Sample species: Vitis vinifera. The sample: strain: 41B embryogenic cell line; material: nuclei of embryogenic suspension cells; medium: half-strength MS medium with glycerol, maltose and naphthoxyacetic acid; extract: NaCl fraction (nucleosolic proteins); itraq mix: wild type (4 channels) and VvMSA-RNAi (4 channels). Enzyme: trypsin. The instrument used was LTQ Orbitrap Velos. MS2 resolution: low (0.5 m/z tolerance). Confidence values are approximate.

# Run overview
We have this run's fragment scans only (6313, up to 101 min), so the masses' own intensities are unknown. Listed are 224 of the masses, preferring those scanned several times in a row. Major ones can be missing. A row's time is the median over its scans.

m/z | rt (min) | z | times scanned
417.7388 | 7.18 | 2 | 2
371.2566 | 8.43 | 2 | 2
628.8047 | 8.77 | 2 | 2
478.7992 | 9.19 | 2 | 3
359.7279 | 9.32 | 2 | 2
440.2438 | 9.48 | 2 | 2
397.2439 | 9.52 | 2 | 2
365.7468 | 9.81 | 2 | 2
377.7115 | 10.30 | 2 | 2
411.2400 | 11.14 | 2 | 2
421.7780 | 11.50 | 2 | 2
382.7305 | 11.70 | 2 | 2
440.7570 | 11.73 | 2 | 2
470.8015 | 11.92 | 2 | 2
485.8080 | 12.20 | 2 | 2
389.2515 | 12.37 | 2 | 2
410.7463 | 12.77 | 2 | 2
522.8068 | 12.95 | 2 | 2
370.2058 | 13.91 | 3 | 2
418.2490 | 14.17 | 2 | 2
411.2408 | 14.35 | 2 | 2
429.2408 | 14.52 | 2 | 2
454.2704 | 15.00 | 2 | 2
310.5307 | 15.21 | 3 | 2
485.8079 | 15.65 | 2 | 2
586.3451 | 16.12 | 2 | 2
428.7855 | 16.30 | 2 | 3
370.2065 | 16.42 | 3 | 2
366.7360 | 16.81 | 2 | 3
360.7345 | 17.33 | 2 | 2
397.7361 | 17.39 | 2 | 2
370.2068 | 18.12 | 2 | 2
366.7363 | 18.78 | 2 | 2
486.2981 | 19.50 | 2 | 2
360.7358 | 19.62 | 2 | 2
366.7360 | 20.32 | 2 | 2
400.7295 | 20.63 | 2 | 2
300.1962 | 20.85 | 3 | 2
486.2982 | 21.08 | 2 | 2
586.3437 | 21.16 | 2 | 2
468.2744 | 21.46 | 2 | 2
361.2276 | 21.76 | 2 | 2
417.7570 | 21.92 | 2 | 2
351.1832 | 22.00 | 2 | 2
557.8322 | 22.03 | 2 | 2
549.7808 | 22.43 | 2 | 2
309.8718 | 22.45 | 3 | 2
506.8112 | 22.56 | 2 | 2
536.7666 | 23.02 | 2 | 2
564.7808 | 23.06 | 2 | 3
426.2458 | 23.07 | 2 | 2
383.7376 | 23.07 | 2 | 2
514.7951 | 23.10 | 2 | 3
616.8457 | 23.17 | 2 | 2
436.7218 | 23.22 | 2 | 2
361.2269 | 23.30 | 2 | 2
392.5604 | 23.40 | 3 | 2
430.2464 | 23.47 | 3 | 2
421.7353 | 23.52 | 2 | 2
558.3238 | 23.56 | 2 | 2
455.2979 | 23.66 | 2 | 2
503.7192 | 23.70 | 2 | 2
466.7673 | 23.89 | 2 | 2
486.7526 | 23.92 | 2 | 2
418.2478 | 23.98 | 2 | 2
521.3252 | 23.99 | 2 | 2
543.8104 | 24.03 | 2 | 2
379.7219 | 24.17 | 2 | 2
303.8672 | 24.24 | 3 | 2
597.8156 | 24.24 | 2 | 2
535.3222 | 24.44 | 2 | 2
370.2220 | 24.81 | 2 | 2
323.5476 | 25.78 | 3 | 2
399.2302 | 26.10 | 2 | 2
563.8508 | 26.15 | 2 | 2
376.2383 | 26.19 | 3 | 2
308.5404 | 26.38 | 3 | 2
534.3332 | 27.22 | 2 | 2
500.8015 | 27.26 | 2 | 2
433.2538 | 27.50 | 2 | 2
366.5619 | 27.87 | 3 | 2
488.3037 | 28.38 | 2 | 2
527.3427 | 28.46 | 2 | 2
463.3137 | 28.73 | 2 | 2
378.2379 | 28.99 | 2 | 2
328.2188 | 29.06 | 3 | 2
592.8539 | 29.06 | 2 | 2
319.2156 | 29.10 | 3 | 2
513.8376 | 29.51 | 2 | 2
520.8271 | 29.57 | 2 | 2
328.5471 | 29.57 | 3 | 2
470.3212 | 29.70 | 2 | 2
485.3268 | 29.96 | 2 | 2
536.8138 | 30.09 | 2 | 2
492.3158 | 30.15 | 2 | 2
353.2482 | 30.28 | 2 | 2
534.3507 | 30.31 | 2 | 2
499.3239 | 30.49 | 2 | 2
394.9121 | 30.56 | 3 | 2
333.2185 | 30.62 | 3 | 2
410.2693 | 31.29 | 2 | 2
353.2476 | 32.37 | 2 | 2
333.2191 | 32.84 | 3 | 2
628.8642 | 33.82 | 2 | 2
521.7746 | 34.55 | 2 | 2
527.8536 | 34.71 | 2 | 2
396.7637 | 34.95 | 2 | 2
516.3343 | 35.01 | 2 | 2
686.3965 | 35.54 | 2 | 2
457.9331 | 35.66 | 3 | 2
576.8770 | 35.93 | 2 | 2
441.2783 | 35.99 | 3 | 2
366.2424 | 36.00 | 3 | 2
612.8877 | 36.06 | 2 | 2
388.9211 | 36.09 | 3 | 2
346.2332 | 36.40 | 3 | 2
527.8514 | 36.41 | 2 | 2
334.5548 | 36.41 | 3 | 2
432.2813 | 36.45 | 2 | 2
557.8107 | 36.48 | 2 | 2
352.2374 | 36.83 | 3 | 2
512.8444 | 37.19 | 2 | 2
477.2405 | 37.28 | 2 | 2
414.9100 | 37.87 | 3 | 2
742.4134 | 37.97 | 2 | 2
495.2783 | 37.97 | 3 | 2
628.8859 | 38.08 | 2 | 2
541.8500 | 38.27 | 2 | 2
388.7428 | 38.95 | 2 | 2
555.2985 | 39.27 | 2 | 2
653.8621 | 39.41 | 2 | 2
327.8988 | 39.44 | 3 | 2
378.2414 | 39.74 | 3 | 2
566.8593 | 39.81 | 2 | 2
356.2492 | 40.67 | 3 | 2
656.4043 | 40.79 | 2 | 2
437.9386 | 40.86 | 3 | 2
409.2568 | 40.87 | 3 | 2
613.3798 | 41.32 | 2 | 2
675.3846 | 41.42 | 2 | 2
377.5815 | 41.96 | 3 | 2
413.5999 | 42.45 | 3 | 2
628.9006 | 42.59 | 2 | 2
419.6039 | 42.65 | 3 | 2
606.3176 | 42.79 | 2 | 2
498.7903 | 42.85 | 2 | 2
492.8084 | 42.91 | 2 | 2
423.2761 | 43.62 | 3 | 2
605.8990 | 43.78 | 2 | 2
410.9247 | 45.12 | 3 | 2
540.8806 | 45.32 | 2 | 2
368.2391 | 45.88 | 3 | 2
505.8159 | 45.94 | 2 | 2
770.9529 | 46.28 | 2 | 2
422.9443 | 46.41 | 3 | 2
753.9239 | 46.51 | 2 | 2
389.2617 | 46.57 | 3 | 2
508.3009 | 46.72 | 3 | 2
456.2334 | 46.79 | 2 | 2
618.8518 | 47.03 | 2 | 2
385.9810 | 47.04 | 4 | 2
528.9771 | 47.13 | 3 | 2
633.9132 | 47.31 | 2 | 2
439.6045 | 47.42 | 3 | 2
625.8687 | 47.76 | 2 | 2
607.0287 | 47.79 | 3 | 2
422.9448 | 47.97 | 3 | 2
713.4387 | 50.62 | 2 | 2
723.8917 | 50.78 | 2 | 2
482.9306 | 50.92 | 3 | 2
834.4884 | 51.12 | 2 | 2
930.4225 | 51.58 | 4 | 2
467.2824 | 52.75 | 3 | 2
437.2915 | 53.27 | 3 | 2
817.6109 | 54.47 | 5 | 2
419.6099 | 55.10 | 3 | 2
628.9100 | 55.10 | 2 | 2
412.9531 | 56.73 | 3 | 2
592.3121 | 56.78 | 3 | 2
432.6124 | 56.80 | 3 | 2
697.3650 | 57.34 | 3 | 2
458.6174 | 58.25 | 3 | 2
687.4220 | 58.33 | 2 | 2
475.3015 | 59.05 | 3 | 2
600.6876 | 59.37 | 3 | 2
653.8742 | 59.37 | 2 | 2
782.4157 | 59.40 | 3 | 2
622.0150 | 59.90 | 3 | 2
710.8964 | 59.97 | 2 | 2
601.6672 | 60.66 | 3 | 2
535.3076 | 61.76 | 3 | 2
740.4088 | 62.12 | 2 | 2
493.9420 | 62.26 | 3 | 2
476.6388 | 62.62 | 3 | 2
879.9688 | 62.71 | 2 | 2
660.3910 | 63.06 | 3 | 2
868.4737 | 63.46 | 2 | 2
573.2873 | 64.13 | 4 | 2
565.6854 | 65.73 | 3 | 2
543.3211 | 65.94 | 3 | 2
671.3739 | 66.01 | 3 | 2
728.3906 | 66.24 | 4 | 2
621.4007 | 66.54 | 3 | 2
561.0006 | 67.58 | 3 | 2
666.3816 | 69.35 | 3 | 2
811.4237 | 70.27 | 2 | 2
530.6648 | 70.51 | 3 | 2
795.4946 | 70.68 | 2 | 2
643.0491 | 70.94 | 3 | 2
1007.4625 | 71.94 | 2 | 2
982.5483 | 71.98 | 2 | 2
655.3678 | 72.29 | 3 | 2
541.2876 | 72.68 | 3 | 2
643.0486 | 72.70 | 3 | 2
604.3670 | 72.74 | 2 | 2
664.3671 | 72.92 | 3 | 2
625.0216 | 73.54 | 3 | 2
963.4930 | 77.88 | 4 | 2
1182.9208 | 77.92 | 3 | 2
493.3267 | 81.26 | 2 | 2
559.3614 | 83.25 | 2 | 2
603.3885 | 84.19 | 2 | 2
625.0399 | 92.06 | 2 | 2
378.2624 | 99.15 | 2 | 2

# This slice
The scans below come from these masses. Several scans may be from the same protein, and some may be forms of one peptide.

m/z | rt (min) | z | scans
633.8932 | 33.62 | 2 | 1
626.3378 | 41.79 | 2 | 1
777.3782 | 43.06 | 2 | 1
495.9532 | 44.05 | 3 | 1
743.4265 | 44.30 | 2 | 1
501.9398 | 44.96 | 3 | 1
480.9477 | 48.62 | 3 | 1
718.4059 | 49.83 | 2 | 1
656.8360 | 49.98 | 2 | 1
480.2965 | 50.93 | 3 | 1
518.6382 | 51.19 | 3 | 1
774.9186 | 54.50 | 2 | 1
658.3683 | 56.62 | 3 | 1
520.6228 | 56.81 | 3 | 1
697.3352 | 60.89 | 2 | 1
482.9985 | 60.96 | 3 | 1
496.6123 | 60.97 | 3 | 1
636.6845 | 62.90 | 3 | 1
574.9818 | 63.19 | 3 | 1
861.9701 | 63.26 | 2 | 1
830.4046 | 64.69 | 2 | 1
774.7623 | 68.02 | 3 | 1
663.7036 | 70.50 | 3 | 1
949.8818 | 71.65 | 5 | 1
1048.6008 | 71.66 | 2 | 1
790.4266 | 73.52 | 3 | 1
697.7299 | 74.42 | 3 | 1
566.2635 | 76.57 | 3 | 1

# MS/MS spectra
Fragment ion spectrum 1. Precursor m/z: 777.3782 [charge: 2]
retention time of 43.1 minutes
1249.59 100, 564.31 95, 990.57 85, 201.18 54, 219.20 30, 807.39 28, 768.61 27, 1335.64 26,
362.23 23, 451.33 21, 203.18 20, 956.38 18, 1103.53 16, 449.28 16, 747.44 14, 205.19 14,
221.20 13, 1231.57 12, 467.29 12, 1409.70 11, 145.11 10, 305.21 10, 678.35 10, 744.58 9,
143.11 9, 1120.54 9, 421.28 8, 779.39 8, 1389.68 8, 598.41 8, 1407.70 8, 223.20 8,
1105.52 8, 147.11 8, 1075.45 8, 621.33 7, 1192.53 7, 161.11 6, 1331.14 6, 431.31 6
Top hit: [iTRAQ8plex]-GSN[Deamidated]GGEC[Methylthio]FK[iTRAQ8plex]
Confidence: almost certain
Other contenders: none
Ion assignments:
564.31 b3
990.57 y6
807.39 b6
768.61 precursor-H2O++
362.23 b1
451.33 y1
956.38 b7
1103.53 b8
449.28 b2
747.44 y3
467.29 y5++
678.35 b5
421.28 a2
779.39 a6
598.41 y2
1105.52 y7
1075.45 a8
621.33 b4
1192.53 y8
431.31 b2-H2O

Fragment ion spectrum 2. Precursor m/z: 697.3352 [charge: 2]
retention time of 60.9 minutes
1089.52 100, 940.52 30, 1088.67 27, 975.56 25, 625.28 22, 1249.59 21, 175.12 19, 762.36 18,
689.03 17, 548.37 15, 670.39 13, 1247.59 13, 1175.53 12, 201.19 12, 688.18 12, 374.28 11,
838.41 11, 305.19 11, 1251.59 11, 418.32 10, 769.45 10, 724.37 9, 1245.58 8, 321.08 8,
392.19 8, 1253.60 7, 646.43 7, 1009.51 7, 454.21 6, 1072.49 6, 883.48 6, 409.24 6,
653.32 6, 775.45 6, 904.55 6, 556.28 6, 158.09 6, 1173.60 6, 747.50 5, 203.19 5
Top hit: [iTRAQ8plex]-C[Methylthio]GNVNFSFR
Confidence: almost certain
Other contenders: none
Ion assignments:
940.52 y8
625.28 b3
175.12 y1
670.39 y5
688.18 precursor-H2O++
838.41 b5
305.19 y2-NH3
769.45 y6
724.37 b4
392.19 y3-NH3
454.21 b1
1072.49 b7
883.48 y7
409.24 y3
653.32 y5-NH3
556.28 y4
158.09 y1-NH3

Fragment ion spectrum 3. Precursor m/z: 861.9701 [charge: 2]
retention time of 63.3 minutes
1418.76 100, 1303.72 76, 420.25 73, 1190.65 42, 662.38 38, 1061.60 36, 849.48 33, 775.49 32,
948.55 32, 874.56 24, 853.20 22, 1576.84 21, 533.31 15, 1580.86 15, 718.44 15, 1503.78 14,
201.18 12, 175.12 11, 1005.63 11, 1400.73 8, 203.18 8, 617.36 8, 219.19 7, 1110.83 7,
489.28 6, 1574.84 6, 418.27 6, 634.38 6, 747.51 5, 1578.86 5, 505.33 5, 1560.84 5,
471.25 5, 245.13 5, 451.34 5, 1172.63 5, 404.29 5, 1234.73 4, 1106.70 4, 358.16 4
Top hit: [iTRAQ8plex]-DIELVMTQAGVSR
Confidence: almost certain
Other contenders: none
Ion assignments:
1303.72 y12
420.25 b1
1190.65 y11
662.38 b3
1061.60 y10
849.48 y8
775.49 b4
948.55 y9
874.56 b5
853.20 precursor-H2O++
533.31 b2
718.44 y7
175.12 y1
1005.63 b6
617.36 y6
489.28 y5
418.27 y4
634.38 a3
747.51 a4
505.33 a2
471.25 y5-H2O
245.13 y2-NH3
1172.63 y11-H2O
1234.73 b8
1106.70 b7

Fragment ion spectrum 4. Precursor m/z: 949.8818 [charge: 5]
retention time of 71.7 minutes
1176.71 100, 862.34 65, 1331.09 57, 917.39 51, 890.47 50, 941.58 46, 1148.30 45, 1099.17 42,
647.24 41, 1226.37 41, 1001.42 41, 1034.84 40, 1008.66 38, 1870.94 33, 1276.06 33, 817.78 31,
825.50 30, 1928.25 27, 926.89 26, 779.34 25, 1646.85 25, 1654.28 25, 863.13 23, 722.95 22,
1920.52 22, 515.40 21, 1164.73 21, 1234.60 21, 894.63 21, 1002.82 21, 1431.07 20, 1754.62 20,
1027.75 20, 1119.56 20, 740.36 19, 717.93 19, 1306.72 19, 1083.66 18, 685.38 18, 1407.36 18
Top hit: [iTRAQ8plex]-K[iTRAQ8plex]NN[Deamidated]NVLSETGLGTDLADVVESEQPSVGTVDNEGNDSK[iTRAQ8plex]
Confidence: less likely
Other contenders: [iTRAQ8plex]-K[iTRAQ8plex]N[Deamidated]NNVLSETGLGTDLADVVESEQPSVGTVDNEGNDSK[iTRAQ8plex] (less likely); [iTRAQ8plex]-K[iTRAQ8plex]NNN[Deamidated]VLSETGLGTDLADVVESEQPSVGTVDNEGNDSK[iTRAQ8plex] (less likely)
Ion assignments under the best match:
1176.71 b17++
862.34 y14++
890.47 b11++
1148.30 y19++
647.24 b6++
1226.37 b18++
1276.06 b19++
1654.28 b26++
1119.56 b16++
1083.66 b15++

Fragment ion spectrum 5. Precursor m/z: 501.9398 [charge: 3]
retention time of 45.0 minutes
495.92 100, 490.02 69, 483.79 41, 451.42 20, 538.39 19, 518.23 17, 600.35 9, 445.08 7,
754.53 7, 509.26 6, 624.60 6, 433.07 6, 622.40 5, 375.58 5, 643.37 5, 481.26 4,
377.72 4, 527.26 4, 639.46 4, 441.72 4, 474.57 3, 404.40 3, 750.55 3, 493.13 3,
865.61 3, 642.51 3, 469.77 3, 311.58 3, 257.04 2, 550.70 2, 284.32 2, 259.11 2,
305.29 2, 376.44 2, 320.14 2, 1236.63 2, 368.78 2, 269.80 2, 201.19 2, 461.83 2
Top hit: [iTRAQ8plex]-WMQDTSK[iTRAQ8plex]
Confidence: almost certain
Other contenders: none
Ion assignments:
495.92 precursor-H2O+++
483.79 b5++
451.42 y1
538.39 y2
518.23 b6-H2O++
754.53 y4
622.40 b2
377.72 y4++
527.26 b6++
639.46 y3
441.72 y5++
750.55 b3

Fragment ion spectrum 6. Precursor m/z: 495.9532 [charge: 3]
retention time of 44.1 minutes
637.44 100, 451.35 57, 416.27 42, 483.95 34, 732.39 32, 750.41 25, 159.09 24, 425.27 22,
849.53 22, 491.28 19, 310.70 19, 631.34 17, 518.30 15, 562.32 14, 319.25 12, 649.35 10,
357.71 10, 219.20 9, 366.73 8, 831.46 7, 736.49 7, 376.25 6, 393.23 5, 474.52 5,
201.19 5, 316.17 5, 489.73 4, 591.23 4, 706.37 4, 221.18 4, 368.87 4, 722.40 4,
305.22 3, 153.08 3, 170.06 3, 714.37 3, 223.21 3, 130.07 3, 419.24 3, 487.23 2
Top hit: [iTRAQ8plex]-ADASTVWK[iTRAQ8plex]
Confidence: almost certain
Other contenders: none
Ion assignments:
637.44 y2
451.35 y1
416.27 b6-H2O++
732.39 b5-H2O
750.41 b5
159.09 immonium W
425.27 b6++
849.53 b6
491.28 b2
631.34 b4-H2O
518.30 b7++
562.32 b3
319.25 y2++
649.35 b4
366.73 b5-H2O++
831.46 b6-H2O
736.49 y3
376.25 b1
316.17 b4-H2O++
368.87 y3++
419.24 y4++

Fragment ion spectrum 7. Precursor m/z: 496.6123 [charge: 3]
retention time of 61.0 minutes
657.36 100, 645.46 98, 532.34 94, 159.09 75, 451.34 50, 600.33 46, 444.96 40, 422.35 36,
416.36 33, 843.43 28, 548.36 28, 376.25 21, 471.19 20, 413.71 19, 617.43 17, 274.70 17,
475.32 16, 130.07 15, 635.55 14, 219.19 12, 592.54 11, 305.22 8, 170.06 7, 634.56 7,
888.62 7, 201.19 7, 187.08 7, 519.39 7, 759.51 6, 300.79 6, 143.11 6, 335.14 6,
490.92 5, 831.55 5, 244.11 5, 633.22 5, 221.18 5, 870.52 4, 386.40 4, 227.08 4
Top hit: [iTRAQ8plex]-AVGIWGC[Methylthio]K[iTRAQ8plex]
Confidence: almost certain
Other contenders: none
Ion assignments:
657.36 y3
645.46 b4
532.34 b3
159.09 immonium W
451.34 y1
600.33 y2
444.96 b6++
422.35 y4++
416.36 b5++
843.43 y4
376.25 b1
617.43 a4
475.32 b2
888.62 b6
519.39 b7++
300.79 y2++
831.55 b5
870.52 b6-H2O

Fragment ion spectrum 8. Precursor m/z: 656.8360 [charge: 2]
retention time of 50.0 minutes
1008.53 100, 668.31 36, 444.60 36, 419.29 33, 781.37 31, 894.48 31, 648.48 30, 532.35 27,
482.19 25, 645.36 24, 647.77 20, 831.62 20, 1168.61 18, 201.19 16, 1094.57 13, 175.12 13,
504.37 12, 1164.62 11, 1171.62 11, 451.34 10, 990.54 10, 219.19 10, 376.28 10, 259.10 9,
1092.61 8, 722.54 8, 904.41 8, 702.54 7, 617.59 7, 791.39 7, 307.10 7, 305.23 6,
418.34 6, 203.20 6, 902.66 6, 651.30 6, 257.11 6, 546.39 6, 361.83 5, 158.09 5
Top hit: [iTRAQ8plex]-NLIGEASC[Methylthio]R
Confidence: almost certain
Other contenders: none
Ion assignments:
668.31 y6
419.29 b1
781.37 y7
894.48 y8
532.35 b2
482.19 y4
645.36 b3
647.77 precursor-H2O++
831.62 b5
175.12 y1
504.37 a2
702.54 b4
617.59 a3
307.10 y2-NH3
902.66 b6
651.30 y6-NH3
158.09 y1-NH3

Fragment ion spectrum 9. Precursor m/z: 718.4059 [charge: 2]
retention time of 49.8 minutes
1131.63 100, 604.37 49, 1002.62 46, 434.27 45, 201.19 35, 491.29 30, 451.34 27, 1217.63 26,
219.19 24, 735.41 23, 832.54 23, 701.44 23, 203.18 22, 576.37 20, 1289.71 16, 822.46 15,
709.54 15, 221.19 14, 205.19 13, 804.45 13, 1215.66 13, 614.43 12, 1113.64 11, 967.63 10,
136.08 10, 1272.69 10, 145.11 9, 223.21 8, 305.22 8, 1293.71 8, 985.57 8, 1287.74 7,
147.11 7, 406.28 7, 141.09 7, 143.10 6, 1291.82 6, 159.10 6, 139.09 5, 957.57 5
Top hit: [iTRAQ8plex]-EGLMSYK[iTRAQ8plex]
Confidence: almost certain
Other contenders: none
Ion assignments:
604.37 b3
1002.62 y6
434.27 b1
491.29 b2
451.34 y1
735.41 b4
832.54 y4
701.44 y3
576.37 a3
822.46 b5
709.54 precursor-H2O++
804.45 b5-H2O
614.43 y2
967.63 b6-H2O
136.08 immonium Y
406.28 a1
957.57 a6

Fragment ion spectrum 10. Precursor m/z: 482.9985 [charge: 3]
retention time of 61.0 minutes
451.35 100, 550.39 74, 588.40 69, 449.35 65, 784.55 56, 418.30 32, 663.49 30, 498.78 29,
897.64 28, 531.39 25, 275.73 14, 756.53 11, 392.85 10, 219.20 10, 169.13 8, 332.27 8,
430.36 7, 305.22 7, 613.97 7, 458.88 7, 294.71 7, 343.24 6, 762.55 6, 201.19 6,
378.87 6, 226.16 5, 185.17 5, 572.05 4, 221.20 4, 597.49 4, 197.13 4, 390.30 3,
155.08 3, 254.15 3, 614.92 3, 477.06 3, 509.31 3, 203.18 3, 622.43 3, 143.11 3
Top hit: [iTRAQ8plex]-LIGPVLVK[iTRAQ8plex]
Confidence: almost certain
Other contenders: none
Ion assignments:
451.35 y1
550.39 y2
588.40 b3
449.35 b6++
784.55 b5
418.30 b1
663.49 y3
498.78 b7++
897.64 b6
531.39 b2
275.73 y2++
756.53 a5
392.85 b5++
332.27 y3++
430.36 y5++
458.88 y6++
343.24 b4++
762.55 y4
226.16 y1++
390.30 a1
477.06 precursor-H2O+++

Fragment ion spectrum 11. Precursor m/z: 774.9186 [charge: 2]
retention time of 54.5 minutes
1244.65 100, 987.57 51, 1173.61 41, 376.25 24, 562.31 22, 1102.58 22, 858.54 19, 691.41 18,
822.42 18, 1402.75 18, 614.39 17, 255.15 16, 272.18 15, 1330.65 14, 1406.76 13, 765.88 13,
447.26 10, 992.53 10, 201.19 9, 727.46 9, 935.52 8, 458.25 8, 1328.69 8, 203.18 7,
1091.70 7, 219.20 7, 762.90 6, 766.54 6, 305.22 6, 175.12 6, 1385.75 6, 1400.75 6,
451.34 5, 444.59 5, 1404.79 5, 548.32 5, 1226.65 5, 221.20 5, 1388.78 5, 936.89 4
Top hit: [iTRAQ8plex]-AADEMIGVSVPR
Confidence: almost certain
Other contenders: none
Ion assignments:
987.57 y9
1173.61 y11
376.25 b1
562.31 b3
1102.58 y10
858.54 y8
691.41 b4
822.42 b5
614.39 y6
255.15 y2-NH3
272.18 y2
765.88 precursor-H2O++
447.26 b2
992.53 b7
727.46 y7
935.52 b6
458.25 y4
1091.70 b8
175.12 y1

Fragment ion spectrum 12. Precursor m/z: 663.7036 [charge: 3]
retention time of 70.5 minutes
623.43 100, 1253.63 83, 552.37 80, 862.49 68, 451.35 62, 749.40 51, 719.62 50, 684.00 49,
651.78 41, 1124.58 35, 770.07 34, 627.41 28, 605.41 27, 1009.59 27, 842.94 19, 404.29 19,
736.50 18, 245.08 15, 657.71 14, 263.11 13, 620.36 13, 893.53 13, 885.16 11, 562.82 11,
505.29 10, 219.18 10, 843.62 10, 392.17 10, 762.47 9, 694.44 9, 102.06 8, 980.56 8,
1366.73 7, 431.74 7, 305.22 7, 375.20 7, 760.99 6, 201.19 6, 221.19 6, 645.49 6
Top hit: [iTRAQ8plex]-VTDELFDEIATK[iTRAQ8plex]
Confidence: almost certain
Other contenders: none
Ion assignments:
623.43 y3
1253.63 b8
552.37 y2
862.49 b5
451.35 y1
749.40 b4
719.62 b10++
684.00 b9++
1124.58 b7
770.07 b11++
627.41 b8++
605.41 y3-H2O
1009.59 b6
404.29 b1
736.50 y4
657.71 precursor-H2O+++
620.36 b3
562.82 b7++
505.29 b2 or b6++
980.56 y6
1366.73 b9
431.74 b5++
375.20 b4++
760.99 b11-H2O++

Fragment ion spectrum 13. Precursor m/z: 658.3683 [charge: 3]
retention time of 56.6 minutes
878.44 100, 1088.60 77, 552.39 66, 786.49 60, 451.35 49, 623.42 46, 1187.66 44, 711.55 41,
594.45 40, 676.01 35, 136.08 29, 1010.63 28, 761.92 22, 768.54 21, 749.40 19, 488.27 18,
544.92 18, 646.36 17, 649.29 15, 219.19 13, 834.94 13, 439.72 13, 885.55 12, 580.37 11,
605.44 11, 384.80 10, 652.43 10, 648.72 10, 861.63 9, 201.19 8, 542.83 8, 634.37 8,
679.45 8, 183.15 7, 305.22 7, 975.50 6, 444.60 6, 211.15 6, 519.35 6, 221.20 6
Top hit: [iTRAQ8plex]-TLDDEPLVYATK[iTRAQ8plex]
Confidence: almost certain
Other contenders: none
Ion assignments:
878.44 b5
1088.60 b7
552.39 y2
786.49 y4
451.35 y1
623.42 y3
1187.66 b8
711.55 b10++
594.45 b8++
676.01 b9++
136.08 immonium Y
761.92 b11++
768.54 y4-H2O
749.40 b4
488.27 b6++
544.92 b7++
439.72 b5++
885.55 y5
605.44 y3-H2O
652.43 precursor-H2O+++
634.37 b3
975.50 b6
519.35 b2

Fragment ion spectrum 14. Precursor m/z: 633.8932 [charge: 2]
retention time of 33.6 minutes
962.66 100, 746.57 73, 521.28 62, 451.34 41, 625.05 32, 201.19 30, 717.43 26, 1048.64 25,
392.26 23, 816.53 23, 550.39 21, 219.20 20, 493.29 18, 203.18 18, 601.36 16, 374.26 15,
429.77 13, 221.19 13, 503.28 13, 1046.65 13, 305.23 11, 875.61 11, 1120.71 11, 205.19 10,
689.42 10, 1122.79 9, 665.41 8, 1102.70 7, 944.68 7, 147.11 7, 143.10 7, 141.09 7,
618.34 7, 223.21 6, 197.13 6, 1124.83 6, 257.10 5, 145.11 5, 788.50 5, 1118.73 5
Top hit: none found

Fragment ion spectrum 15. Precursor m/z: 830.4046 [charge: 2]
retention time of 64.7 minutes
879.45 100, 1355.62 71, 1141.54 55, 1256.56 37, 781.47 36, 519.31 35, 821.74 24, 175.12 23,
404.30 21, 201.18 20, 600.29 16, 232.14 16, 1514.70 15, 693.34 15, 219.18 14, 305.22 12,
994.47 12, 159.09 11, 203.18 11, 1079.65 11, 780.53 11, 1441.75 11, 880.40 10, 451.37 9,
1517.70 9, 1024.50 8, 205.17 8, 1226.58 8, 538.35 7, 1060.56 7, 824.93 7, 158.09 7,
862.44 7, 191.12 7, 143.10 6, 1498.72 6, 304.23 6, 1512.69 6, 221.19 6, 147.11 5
Top hit: [iTRAQ8plex]-VDFDWGFQEGR
Confidence: almost certain
Other contenders: none
Ion assignments:
879.45 y7
1141.54 y9
1256.56 y10
781.47 b4
519.31 b2
821.74 precursor-H2O++
175.12 y1
404.30 b1
232.14 y2
693.34 y6
994.47 y8
159.09 immonium W
880.40 y7 iso1
1024.50 b6
158.09 y1-NH3
862.44 y7-NH3

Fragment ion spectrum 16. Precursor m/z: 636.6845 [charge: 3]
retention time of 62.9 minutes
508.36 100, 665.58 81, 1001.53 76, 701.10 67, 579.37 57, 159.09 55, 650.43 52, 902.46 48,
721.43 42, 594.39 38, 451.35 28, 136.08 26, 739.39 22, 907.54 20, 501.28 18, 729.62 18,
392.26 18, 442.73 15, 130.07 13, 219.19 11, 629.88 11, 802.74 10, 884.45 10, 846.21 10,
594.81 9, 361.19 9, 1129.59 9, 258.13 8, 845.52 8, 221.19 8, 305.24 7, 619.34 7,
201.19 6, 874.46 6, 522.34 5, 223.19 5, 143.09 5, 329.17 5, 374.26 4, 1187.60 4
Top hit: [iTRAQ8plex]-SPYSYVWAAAGK[iTRAQ8plex]
Confidence: almost certain
Other contenders: none
Ion assignments:
508.36 y2
665.58 b9++
1001.53 b6
701.10 b10++
579.37 y3
159.09 immonium W
650.43 y4
902.46 b5
721.43 y5
594.39 b7++
451.35 y1
136.08 immonium Y
739.39 b4
907.54 y6
501.28 b6++
729.62 b11++
392.26 b1
629.88 b8++
884.45 b5-H2O
361.19 y5++
874.46 a5
1187.60 b7

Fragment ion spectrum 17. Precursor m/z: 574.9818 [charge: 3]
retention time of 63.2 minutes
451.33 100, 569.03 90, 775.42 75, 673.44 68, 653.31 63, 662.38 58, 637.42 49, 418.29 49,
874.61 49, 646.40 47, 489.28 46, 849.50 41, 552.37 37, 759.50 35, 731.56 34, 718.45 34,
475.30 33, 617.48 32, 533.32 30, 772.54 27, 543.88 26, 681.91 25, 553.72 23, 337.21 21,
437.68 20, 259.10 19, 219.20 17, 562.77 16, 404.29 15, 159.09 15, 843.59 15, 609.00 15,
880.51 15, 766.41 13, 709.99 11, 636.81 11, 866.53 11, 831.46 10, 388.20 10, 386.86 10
The same neutral mass as scan 3, at another charge and at about the same time. Recurring here: scan 3's b2, b3, b5, y4, y5, y6, y7 and y8.
Top hit: [iTRAQ8plex]-DIELVMTQAGVSR
Confidence: almost certain
Other contenders: none
Ion assignments:
569.03 precursor-H2O+++
653.31 b9++
662.38 b3
418.29 y4
874.61 b5
489.28 y5
849.50 y8
731.56 b11++
718.45 y7
617.48 y6
533.32 b2
681.91 b10++
553.72 b7++
609.00 b8-H2O++
831.46 y8-H2O

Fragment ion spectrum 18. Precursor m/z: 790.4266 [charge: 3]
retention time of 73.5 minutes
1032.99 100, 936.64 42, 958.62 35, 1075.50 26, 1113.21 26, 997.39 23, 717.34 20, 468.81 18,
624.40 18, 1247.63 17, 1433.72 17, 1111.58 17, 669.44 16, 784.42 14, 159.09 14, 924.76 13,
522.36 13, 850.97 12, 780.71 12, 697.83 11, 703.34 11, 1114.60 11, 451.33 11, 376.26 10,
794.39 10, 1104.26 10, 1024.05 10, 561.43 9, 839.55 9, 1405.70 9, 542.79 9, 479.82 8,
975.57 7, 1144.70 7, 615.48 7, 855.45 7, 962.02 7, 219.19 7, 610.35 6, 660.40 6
Top hit: unidentified

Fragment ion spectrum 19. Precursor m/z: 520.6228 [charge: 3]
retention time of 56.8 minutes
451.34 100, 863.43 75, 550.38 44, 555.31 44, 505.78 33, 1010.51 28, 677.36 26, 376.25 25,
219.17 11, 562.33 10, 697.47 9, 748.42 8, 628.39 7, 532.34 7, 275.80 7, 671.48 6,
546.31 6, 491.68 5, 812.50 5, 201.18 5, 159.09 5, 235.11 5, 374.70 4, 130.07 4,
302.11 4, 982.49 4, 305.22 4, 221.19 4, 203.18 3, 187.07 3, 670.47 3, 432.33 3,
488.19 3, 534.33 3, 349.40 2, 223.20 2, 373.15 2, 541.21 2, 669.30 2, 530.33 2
Top hit: [iTRAQ8plex]-AWDADFVK[iTRAQ8plex]
Confidence: almost certain
Other contenders: none
Ion assignments:
451.34 y1
863.43 b5
550.38 y2
555.31 b7++
505.78 b6++
1010.51 b6
677.36 b3
376.25 b1
562.33 b2
697.47 y3
748.42 b4
532.34 y2-H2O
275.80 y2++
546.31 b7-H2O++
812.50 y4
159.09 immonium W
374.70 b4++
432.33 b5++
534.33 a2
349.40 y3++

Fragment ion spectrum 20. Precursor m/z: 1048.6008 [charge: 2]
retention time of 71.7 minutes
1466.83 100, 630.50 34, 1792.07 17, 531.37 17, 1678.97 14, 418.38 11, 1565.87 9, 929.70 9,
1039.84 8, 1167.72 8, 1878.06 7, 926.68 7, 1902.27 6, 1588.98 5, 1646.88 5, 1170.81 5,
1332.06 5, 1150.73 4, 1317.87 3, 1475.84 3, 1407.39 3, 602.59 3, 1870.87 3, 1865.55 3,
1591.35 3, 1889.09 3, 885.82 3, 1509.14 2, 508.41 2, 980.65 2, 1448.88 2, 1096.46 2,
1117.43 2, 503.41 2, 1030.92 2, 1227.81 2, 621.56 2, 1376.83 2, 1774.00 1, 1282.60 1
Top hit: [iTRAQ8plex]-LLVPSDQIGC[Methylthio]VIGK[iTRAQ8plex]
Confidence: almost certain
Other contenders: none
Ion assignments:
1466.83 y11
630.50 b3
531.37 b2
1678.97 y13
418.38 b1
1565.87 y12
929.70 b6
1167.72 y8
926.68 y6
1588.98 b12
1170.81 b8
1150.73 y8-NH3
1475.84 b11
602.59 a3
508.41 y2
1448.88 y11-H2O
503.41 a2
1227.81 b9
621.56 y3
1376.83 b10

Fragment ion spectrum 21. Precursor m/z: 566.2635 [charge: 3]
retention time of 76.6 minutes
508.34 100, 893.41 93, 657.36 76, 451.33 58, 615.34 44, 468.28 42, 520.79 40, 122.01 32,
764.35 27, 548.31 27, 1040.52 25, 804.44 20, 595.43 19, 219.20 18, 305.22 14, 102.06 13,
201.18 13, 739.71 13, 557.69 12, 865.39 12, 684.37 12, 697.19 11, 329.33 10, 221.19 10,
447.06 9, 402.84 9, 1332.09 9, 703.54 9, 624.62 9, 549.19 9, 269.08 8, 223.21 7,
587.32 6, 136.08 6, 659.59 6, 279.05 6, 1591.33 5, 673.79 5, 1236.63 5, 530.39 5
Top hit: [iTRAQ8plex]-YFC[Methylthio]EFC[Methylthio]GK[iTRAQ8plex]
Confidence: almost certain
Other contenders: none
Ion assignments:
508.34 y2
893.41 b4
657.36 y3
451.33 y1
615.34 b2 or y7++
468.28 b1
520.79 b5++
764.35 b3
1040.52 b5
804.44 y4
595.43 b6++
865.39 a4
329.33 y3++
447.06 b4++
402.84 y4++
587.32 a2
136.08 immonium Y

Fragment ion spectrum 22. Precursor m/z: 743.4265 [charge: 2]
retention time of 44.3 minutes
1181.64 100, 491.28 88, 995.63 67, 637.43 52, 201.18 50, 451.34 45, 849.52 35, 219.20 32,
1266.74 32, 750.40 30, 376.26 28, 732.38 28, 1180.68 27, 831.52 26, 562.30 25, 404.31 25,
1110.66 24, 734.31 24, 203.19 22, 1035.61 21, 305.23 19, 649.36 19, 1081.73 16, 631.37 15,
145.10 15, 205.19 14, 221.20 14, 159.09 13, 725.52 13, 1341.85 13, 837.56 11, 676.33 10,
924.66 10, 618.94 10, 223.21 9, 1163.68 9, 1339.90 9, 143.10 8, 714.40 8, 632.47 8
Same neutral mass as scan 6, in a different charge state and at about the same time. Recurring here: scan 6's b1, b2, b3, b4, b5, b6, y1 and y2.
Top hit: [iTRAQ8plex]-ADASTVWK[iTRAQ8plex]
Confidence: almost certain
Other contenders: none
Ion assignments:
491.28 b2
995.63 y6
637.43 y2
451.34 y1
849.52 b6
750.40 b5
376.26 b1
732.38 b5-H2O
831.52 b6-H2O
562.30 b3
1110.66 y7
734.31 precursor-H2O++
1035.61 b7
649.36 b4
631.37 b4-H2O
159.09 immonium W
837.56 y4
924.66 y5
632.47 b4-H2O iso1

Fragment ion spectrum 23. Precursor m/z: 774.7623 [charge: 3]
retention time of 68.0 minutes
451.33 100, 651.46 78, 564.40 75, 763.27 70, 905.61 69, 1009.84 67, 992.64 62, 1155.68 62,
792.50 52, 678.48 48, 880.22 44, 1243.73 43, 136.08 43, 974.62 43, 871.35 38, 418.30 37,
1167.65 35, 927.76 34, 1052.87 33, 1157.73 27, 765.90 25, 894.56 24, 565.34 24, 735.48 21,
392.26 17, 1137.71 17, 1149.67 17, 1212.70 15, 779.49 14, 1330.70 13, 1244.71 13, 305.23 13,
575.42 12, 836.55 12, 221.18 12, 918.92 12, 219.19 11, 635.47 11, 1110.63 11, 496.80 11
Top hit: [iTRAQ8plex]-LFIGGLSYGTDDQSLK[iTRAQ8plex]
Confidence: almost certain
Other contenders: none
Ion assignments:
451.33 y1
651.46 y3
564.40 y2
905.61 b6
992.64 b7
1155.68 b8
792.50 b5
678.48 b3
880.22 b14++
136.08 immonium Y
974.62 b7-H2O
418.30 b1
1167.65 y8
927.76 b15-H2O++
765.90 y11++
894.56 y5
735.48 b4
1137.71 b8-H2O
1149.67 y8-H2O
1212.70 b9
779.49 y4
1330.70 y9
575.42 y8-H2O++
836.55 b13++
1110.63 y7

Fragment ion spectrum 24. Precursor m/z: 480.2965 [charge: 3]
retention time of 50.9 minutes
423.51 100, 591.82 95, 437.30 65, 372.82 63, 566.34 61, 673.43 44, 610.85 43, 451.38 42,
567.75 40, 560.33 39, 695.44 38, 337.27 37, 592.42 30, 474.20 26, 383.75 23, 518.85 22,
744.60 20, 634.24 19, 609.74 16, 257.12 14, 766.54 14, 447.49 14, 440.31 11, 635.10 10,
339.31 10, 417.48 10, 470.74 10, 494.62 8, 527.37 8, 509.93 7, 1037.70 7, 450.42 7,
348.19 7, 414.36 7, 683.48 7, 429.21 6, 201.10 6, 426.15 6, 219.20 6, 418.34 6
Top hit: [iTRAQ8plex]-AALLAEDK[iTRAQ8plex]
Confidence: highly likely
Other contenders: none
Ion assignments:
437.30 b6++
372.82 b5++
566.34 y2
673.43 b4
451.38 y1
560.33 b3
695.44 y3
337.27 b4++
383.75 y4++
744.60 b5
766.54 y4
447.49 b2
440.31 y5++
494.62 b7++

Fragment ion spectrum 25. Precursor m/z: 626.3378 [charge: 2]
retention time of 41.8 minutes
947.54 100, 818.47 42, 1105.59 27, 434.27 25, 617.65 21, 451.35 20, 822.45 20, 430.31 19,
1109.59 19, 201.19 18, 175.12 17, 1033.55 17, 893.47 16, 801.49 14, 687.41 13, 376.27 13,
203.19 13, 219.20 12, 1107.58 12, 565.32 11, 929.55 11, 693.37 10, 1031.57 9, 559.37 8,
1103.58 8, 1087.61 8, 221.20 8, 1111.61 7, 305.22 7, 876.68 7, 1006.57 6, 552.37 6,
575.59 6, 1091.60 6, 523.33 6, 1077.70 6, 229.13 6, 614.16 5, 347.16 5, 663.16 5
Top hit: [iTRAQ8plex]-EMQEALAR
Confidence: almost certain
Other contenders: none
Ion assignments:
818.47 y7
434.27 b1
617.65 precursor-H2O++
822.45 b4
430.31 y4
175.12 y1
893.47 b5
801.49 y7-NH3
687.41 y6
565.32 b2
693.37 b3
559.37 y5
1006.57 b6
1077.70 b7
229.13 y2-NH3

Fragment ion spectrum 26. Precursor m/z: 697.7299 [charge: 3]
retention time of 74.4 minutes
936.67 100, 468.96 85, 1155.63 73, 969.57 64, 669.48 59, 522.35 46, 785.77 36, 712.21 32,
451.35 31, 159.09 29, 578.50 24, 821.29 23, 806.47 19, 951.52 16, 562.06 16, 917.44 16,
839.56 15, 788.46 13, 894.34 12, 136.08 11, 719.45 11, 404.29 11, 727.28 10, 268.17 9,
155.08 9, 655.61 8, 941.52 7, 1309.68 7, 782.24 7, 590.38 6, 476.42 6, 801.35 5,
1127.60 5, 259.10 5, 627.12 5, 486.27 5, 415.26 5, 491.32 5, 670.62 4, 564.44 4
Top hit: [iTRAQ8plex]-VSVESYWPGLFAK[iTRAQ8plex]
Confidence: almost certain
Other contenders: none
Ion assignments:
936.67 y6
468.96 y6++
1155.63 b7
969.57 b6
669.48 y3
522.35 y2
785.77 b11++
712.21 b10++
451.35 y1
159.09 immonium W
578.50 b7++
821.29 b12++
806.47 b5
951.52 b6-H2O
562.06 y7++
839.56 y5
788.46 b5-H2O
136.08 immonium Y
719.45 b4
404.29 b1
655.61 b9++
941.52 a6
1309.68 b9
590.38 b3
476.42 b6-H2O++
801.35 y11++
1127.60 a7
627.12 b8++
491.32 b2
670.62 y3 iso1

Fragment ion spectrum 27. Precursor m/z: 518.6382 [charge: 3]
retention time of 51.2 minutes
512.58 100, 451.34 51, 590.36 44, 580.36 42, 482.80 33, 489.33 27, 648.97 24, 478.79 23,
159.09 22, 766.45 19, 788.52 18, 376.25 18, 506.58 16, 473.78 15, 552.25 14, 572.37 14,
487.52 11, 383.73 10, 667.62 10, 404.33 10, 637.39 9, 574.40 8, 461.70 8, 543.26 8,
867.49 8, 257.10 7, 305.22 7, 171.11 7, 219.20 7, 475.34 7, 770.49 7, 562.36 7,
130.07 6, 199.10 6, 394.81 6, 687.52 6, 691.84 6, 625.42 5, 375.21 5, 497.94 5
Top hit: [iTRAQ8plex]-ALTPTWEK[iTRAQ8plex]
Confidence: highly likely
Other contenders: none
Ion assignments:
512.58 precursor-H2O+++
451.34 y1
590.36 b3
580.36 y2
482.80 y5++
489.33 b2
478.79 b6-H2O++
159.09 immonium W
766.45 y3
788.52 b5
376.25 b1
473.78 y5-H2O++
552.25 b7++
572.37 b3-H2O
383.73 y3++
543.26 b7-H2O++
867.49 y4
770.49 b5-H2O
394.81 b5++
687.52 b4

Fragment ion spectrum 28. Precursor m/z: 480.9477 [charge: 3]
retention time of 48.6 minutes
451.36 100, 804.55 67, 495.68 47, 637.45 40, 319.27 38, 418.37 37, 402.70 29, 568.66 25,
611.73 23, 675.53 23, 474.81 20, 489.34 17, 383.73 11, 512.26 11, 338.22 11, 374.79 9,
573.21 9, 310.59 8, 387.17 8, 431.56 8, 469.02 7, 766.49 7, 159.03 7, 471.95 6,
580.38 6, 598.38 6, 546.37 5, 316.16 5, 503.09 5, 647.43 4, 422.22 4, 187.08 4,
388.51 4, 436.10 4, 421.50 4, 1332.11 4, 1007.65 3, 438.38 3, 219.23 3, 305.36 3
Top hit: [iTRAQ8plex]-IAGEEWK[iTRAQ8plex]
Confidence: almost certain
Other contenders: none
Ion assignments:
451.36 y1
804.55 b5
495.68 b6++
637.45 y2
319.27 y2++
418.37 b1
402.70 b5++
675.53 b4
489.34 b2
383.73 y3++
512.26 y6++
338.22 b4++
374.79 y3-H2O++
766.49 y3
159.03 immonium W
546.37 b3

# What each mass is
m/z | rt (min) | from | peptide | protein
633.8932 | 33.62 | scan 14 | unassigned | -
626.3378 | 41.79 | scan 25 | [iTRAQ8plex]-EMQEALAR | Eukaryotic translation initiation factor 5B (A0ABY9DUP9)
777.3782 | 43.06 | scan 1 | [iTRAQ8plex]-GSN[Deamidated]GGEC[Methylthio]FK[iTRAQ8plex] | Glycine-rich RNA-binding protein RZ1A (F6HW88)
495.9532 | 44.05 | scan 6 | [iTRAQ8plex]-ADASTVWK[iTRAQ8plex] | Pre-mRNA-processing protein 40A (A0ABY9DSQ6)
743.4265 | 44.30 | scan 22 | [iTRAQ8plex]-ADASTVWK[iTRAQ8plex] | Pre-mRNA-processing protein 40A (A0ABY9DSQ6)
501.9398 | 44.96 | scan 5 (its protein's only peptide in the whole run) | [iTRAQ8plex]-WMQDTSK[iTRAQ8plex] | Zinc finger CHCC-type domain-containing protein (A0ABY9DH93) (rests on one peptide)
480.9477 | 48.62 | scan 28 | [iTRAQ8plex]-IAGEEWK[iTRAQ8plex] | HMG box domain-containing protein (A5C5G8)
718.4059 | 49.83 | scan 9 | [iTRAQ8plex]-EGLMSYK[iTRAQ8plex] | C2H2-type domain-containing protein (A5ALP0)
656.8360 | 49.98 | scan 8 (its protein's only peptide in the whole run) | [iTRAQ8plex]-NLIGEASC[Methylthio]R | Transcription elongation factor 1 homolog (F6HM52) (rests on one peptide)
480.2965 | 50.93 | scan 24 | [iTRAQ8plex]-AALLAEDK[iTRAQ8plex] | a variant or close relative of HMG box domain-containing protein (A5C5G8)
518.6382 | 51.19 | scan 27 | [iTRAQ8plex]-ALTPTWEK[iTRAQ8plex] | protein disulfide-isomerase (D7TEF8)
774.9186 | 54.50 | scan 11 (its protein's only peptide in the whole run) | [iTRAQ8plex]-AADEMIGVSVPR | Protein TIME FOR COFFEE (A0ABY9BWM6) (rests on one peptide)
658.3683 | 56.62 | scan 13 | [iTRAQ8plex]-TLDDEPLVYATK[iTRAQ8plex] | a variant or close relative of Pre-mRNA-processing protein 40A (A0ABY9DSQ6)
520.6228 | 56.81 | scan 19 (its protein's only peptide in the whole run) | [iTRAQ8plex]-AWDADFVK[iTRAQ8plex] | SKP1-like protein 1A (A0ABY9DVB8) (rests on one peptide)
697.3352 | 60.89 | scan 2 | [iTRAQ8plex]-C[Methylthio]GNVNFSFR | RanBP2-type zinc finger protein (A0A438IRS2)
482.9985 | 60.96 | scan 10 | [iTRAQ8plex]-LIGPVLVK[iTRAQ8plex] | Prefoldin subunit 6 (A0ABY9CNG8)
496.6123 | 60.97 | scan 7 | [iTRAQ8plex]-AVGIWGC[Methylthio]K[iTRAQ8plex] | 60S ribosomal protein L37a-2 (A0A438DYU0)
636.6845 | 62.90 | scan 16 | [iTRAQ8plex]-SPYSYVWAAAGK[iTRAQ8plex] | protein disulfide-isomerase (D7TEF8)
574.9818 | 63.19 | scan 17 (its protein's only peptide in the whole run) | [iTRAQ8plex]-DIELVMTQAGVSR | NAC-A/B domain-containing protein (A0ABY9D2U3) (rests on one peptide)
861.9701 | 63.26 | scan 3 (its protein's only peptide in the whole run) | [iTRAQ8plex]-DIELVMTQAGVSR | NAC-A/B domain-containing protein (A0ABY9D2U3) (rests on one peptide)
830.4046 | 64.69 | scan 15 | [iTRAQ8plex]-VDFDWGFQEGR | Nuclear cap-binding protein subunit 2 (A0ABY9CV46)
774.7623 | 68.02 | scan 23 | [iTRAQ8plex]-LFIGGLSYGTDDQSLK[iTRAQ8plex] | RRM domain-containing protein (A0ABY9BY12)
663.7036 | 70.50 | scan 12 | [iTRAQ8plex]-VTDELFDEIATK[iTRAQ8plex] | Uncharacterized protein (A0ABY9BDF3)
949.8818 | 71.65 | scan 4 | [iTRAQ8plex]-K[iTRAQ8plex]NN[Deamidated]NVLSETGLGTDLADVVESEQPSVGTVDNEGNDSK[iTRAQ8plex] (only a guess) | Eukaryotic translation initiation factor 5B (A0ABY9DUP9), if the peptide is right
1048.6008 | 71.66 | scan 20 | [iTRAQ8plex]-LLVPSDQIGC[Methylthio]VIGK[iTRAQ8plex] | K Homology domain-containing protein (D7SXE3)
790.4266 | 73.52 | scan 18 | unassigned | -
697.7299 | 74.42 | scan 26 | [iTRAQ8plex]-VSVESYWPGLFAK[iTRAQ8plex] | 60S acidic ribosomal protein P1-1 (A0A438BVA6)
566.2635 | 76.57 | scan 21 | [iTRAQ8plex]-YFC[Methylthio]EFC[Methylthio]GK[iTRAQ8plex] | 60S ribosomal protein L37a-2 (A0A438DYU0)

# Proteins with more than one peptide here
- Scans 6, 13 and 22: 2 peptides of Pre-mRNA-processing protein 40A (VitviT2T_027414, A0ABY9DSQ6) or of its close relatives.
- Scans 7 and 21: 2 peptides of 60S ribosomal protein L37a-2 (Os05g0557000_0, A0A438DYU0). These scans cover residues 56-63 and 70-77 of its 111 residues.
- Scans 16 and 27: 2 peptides of protein disulfide-isomerase (VIT_12s0059g01560, D7TEF8). These scans cover residues 68-75 and 328-339 of its 433 residues.
- Scans 24 and 28: 2 peptides of HMG box domain-containing protein (VITISV_028213, A5C5G8) or of its close relatives.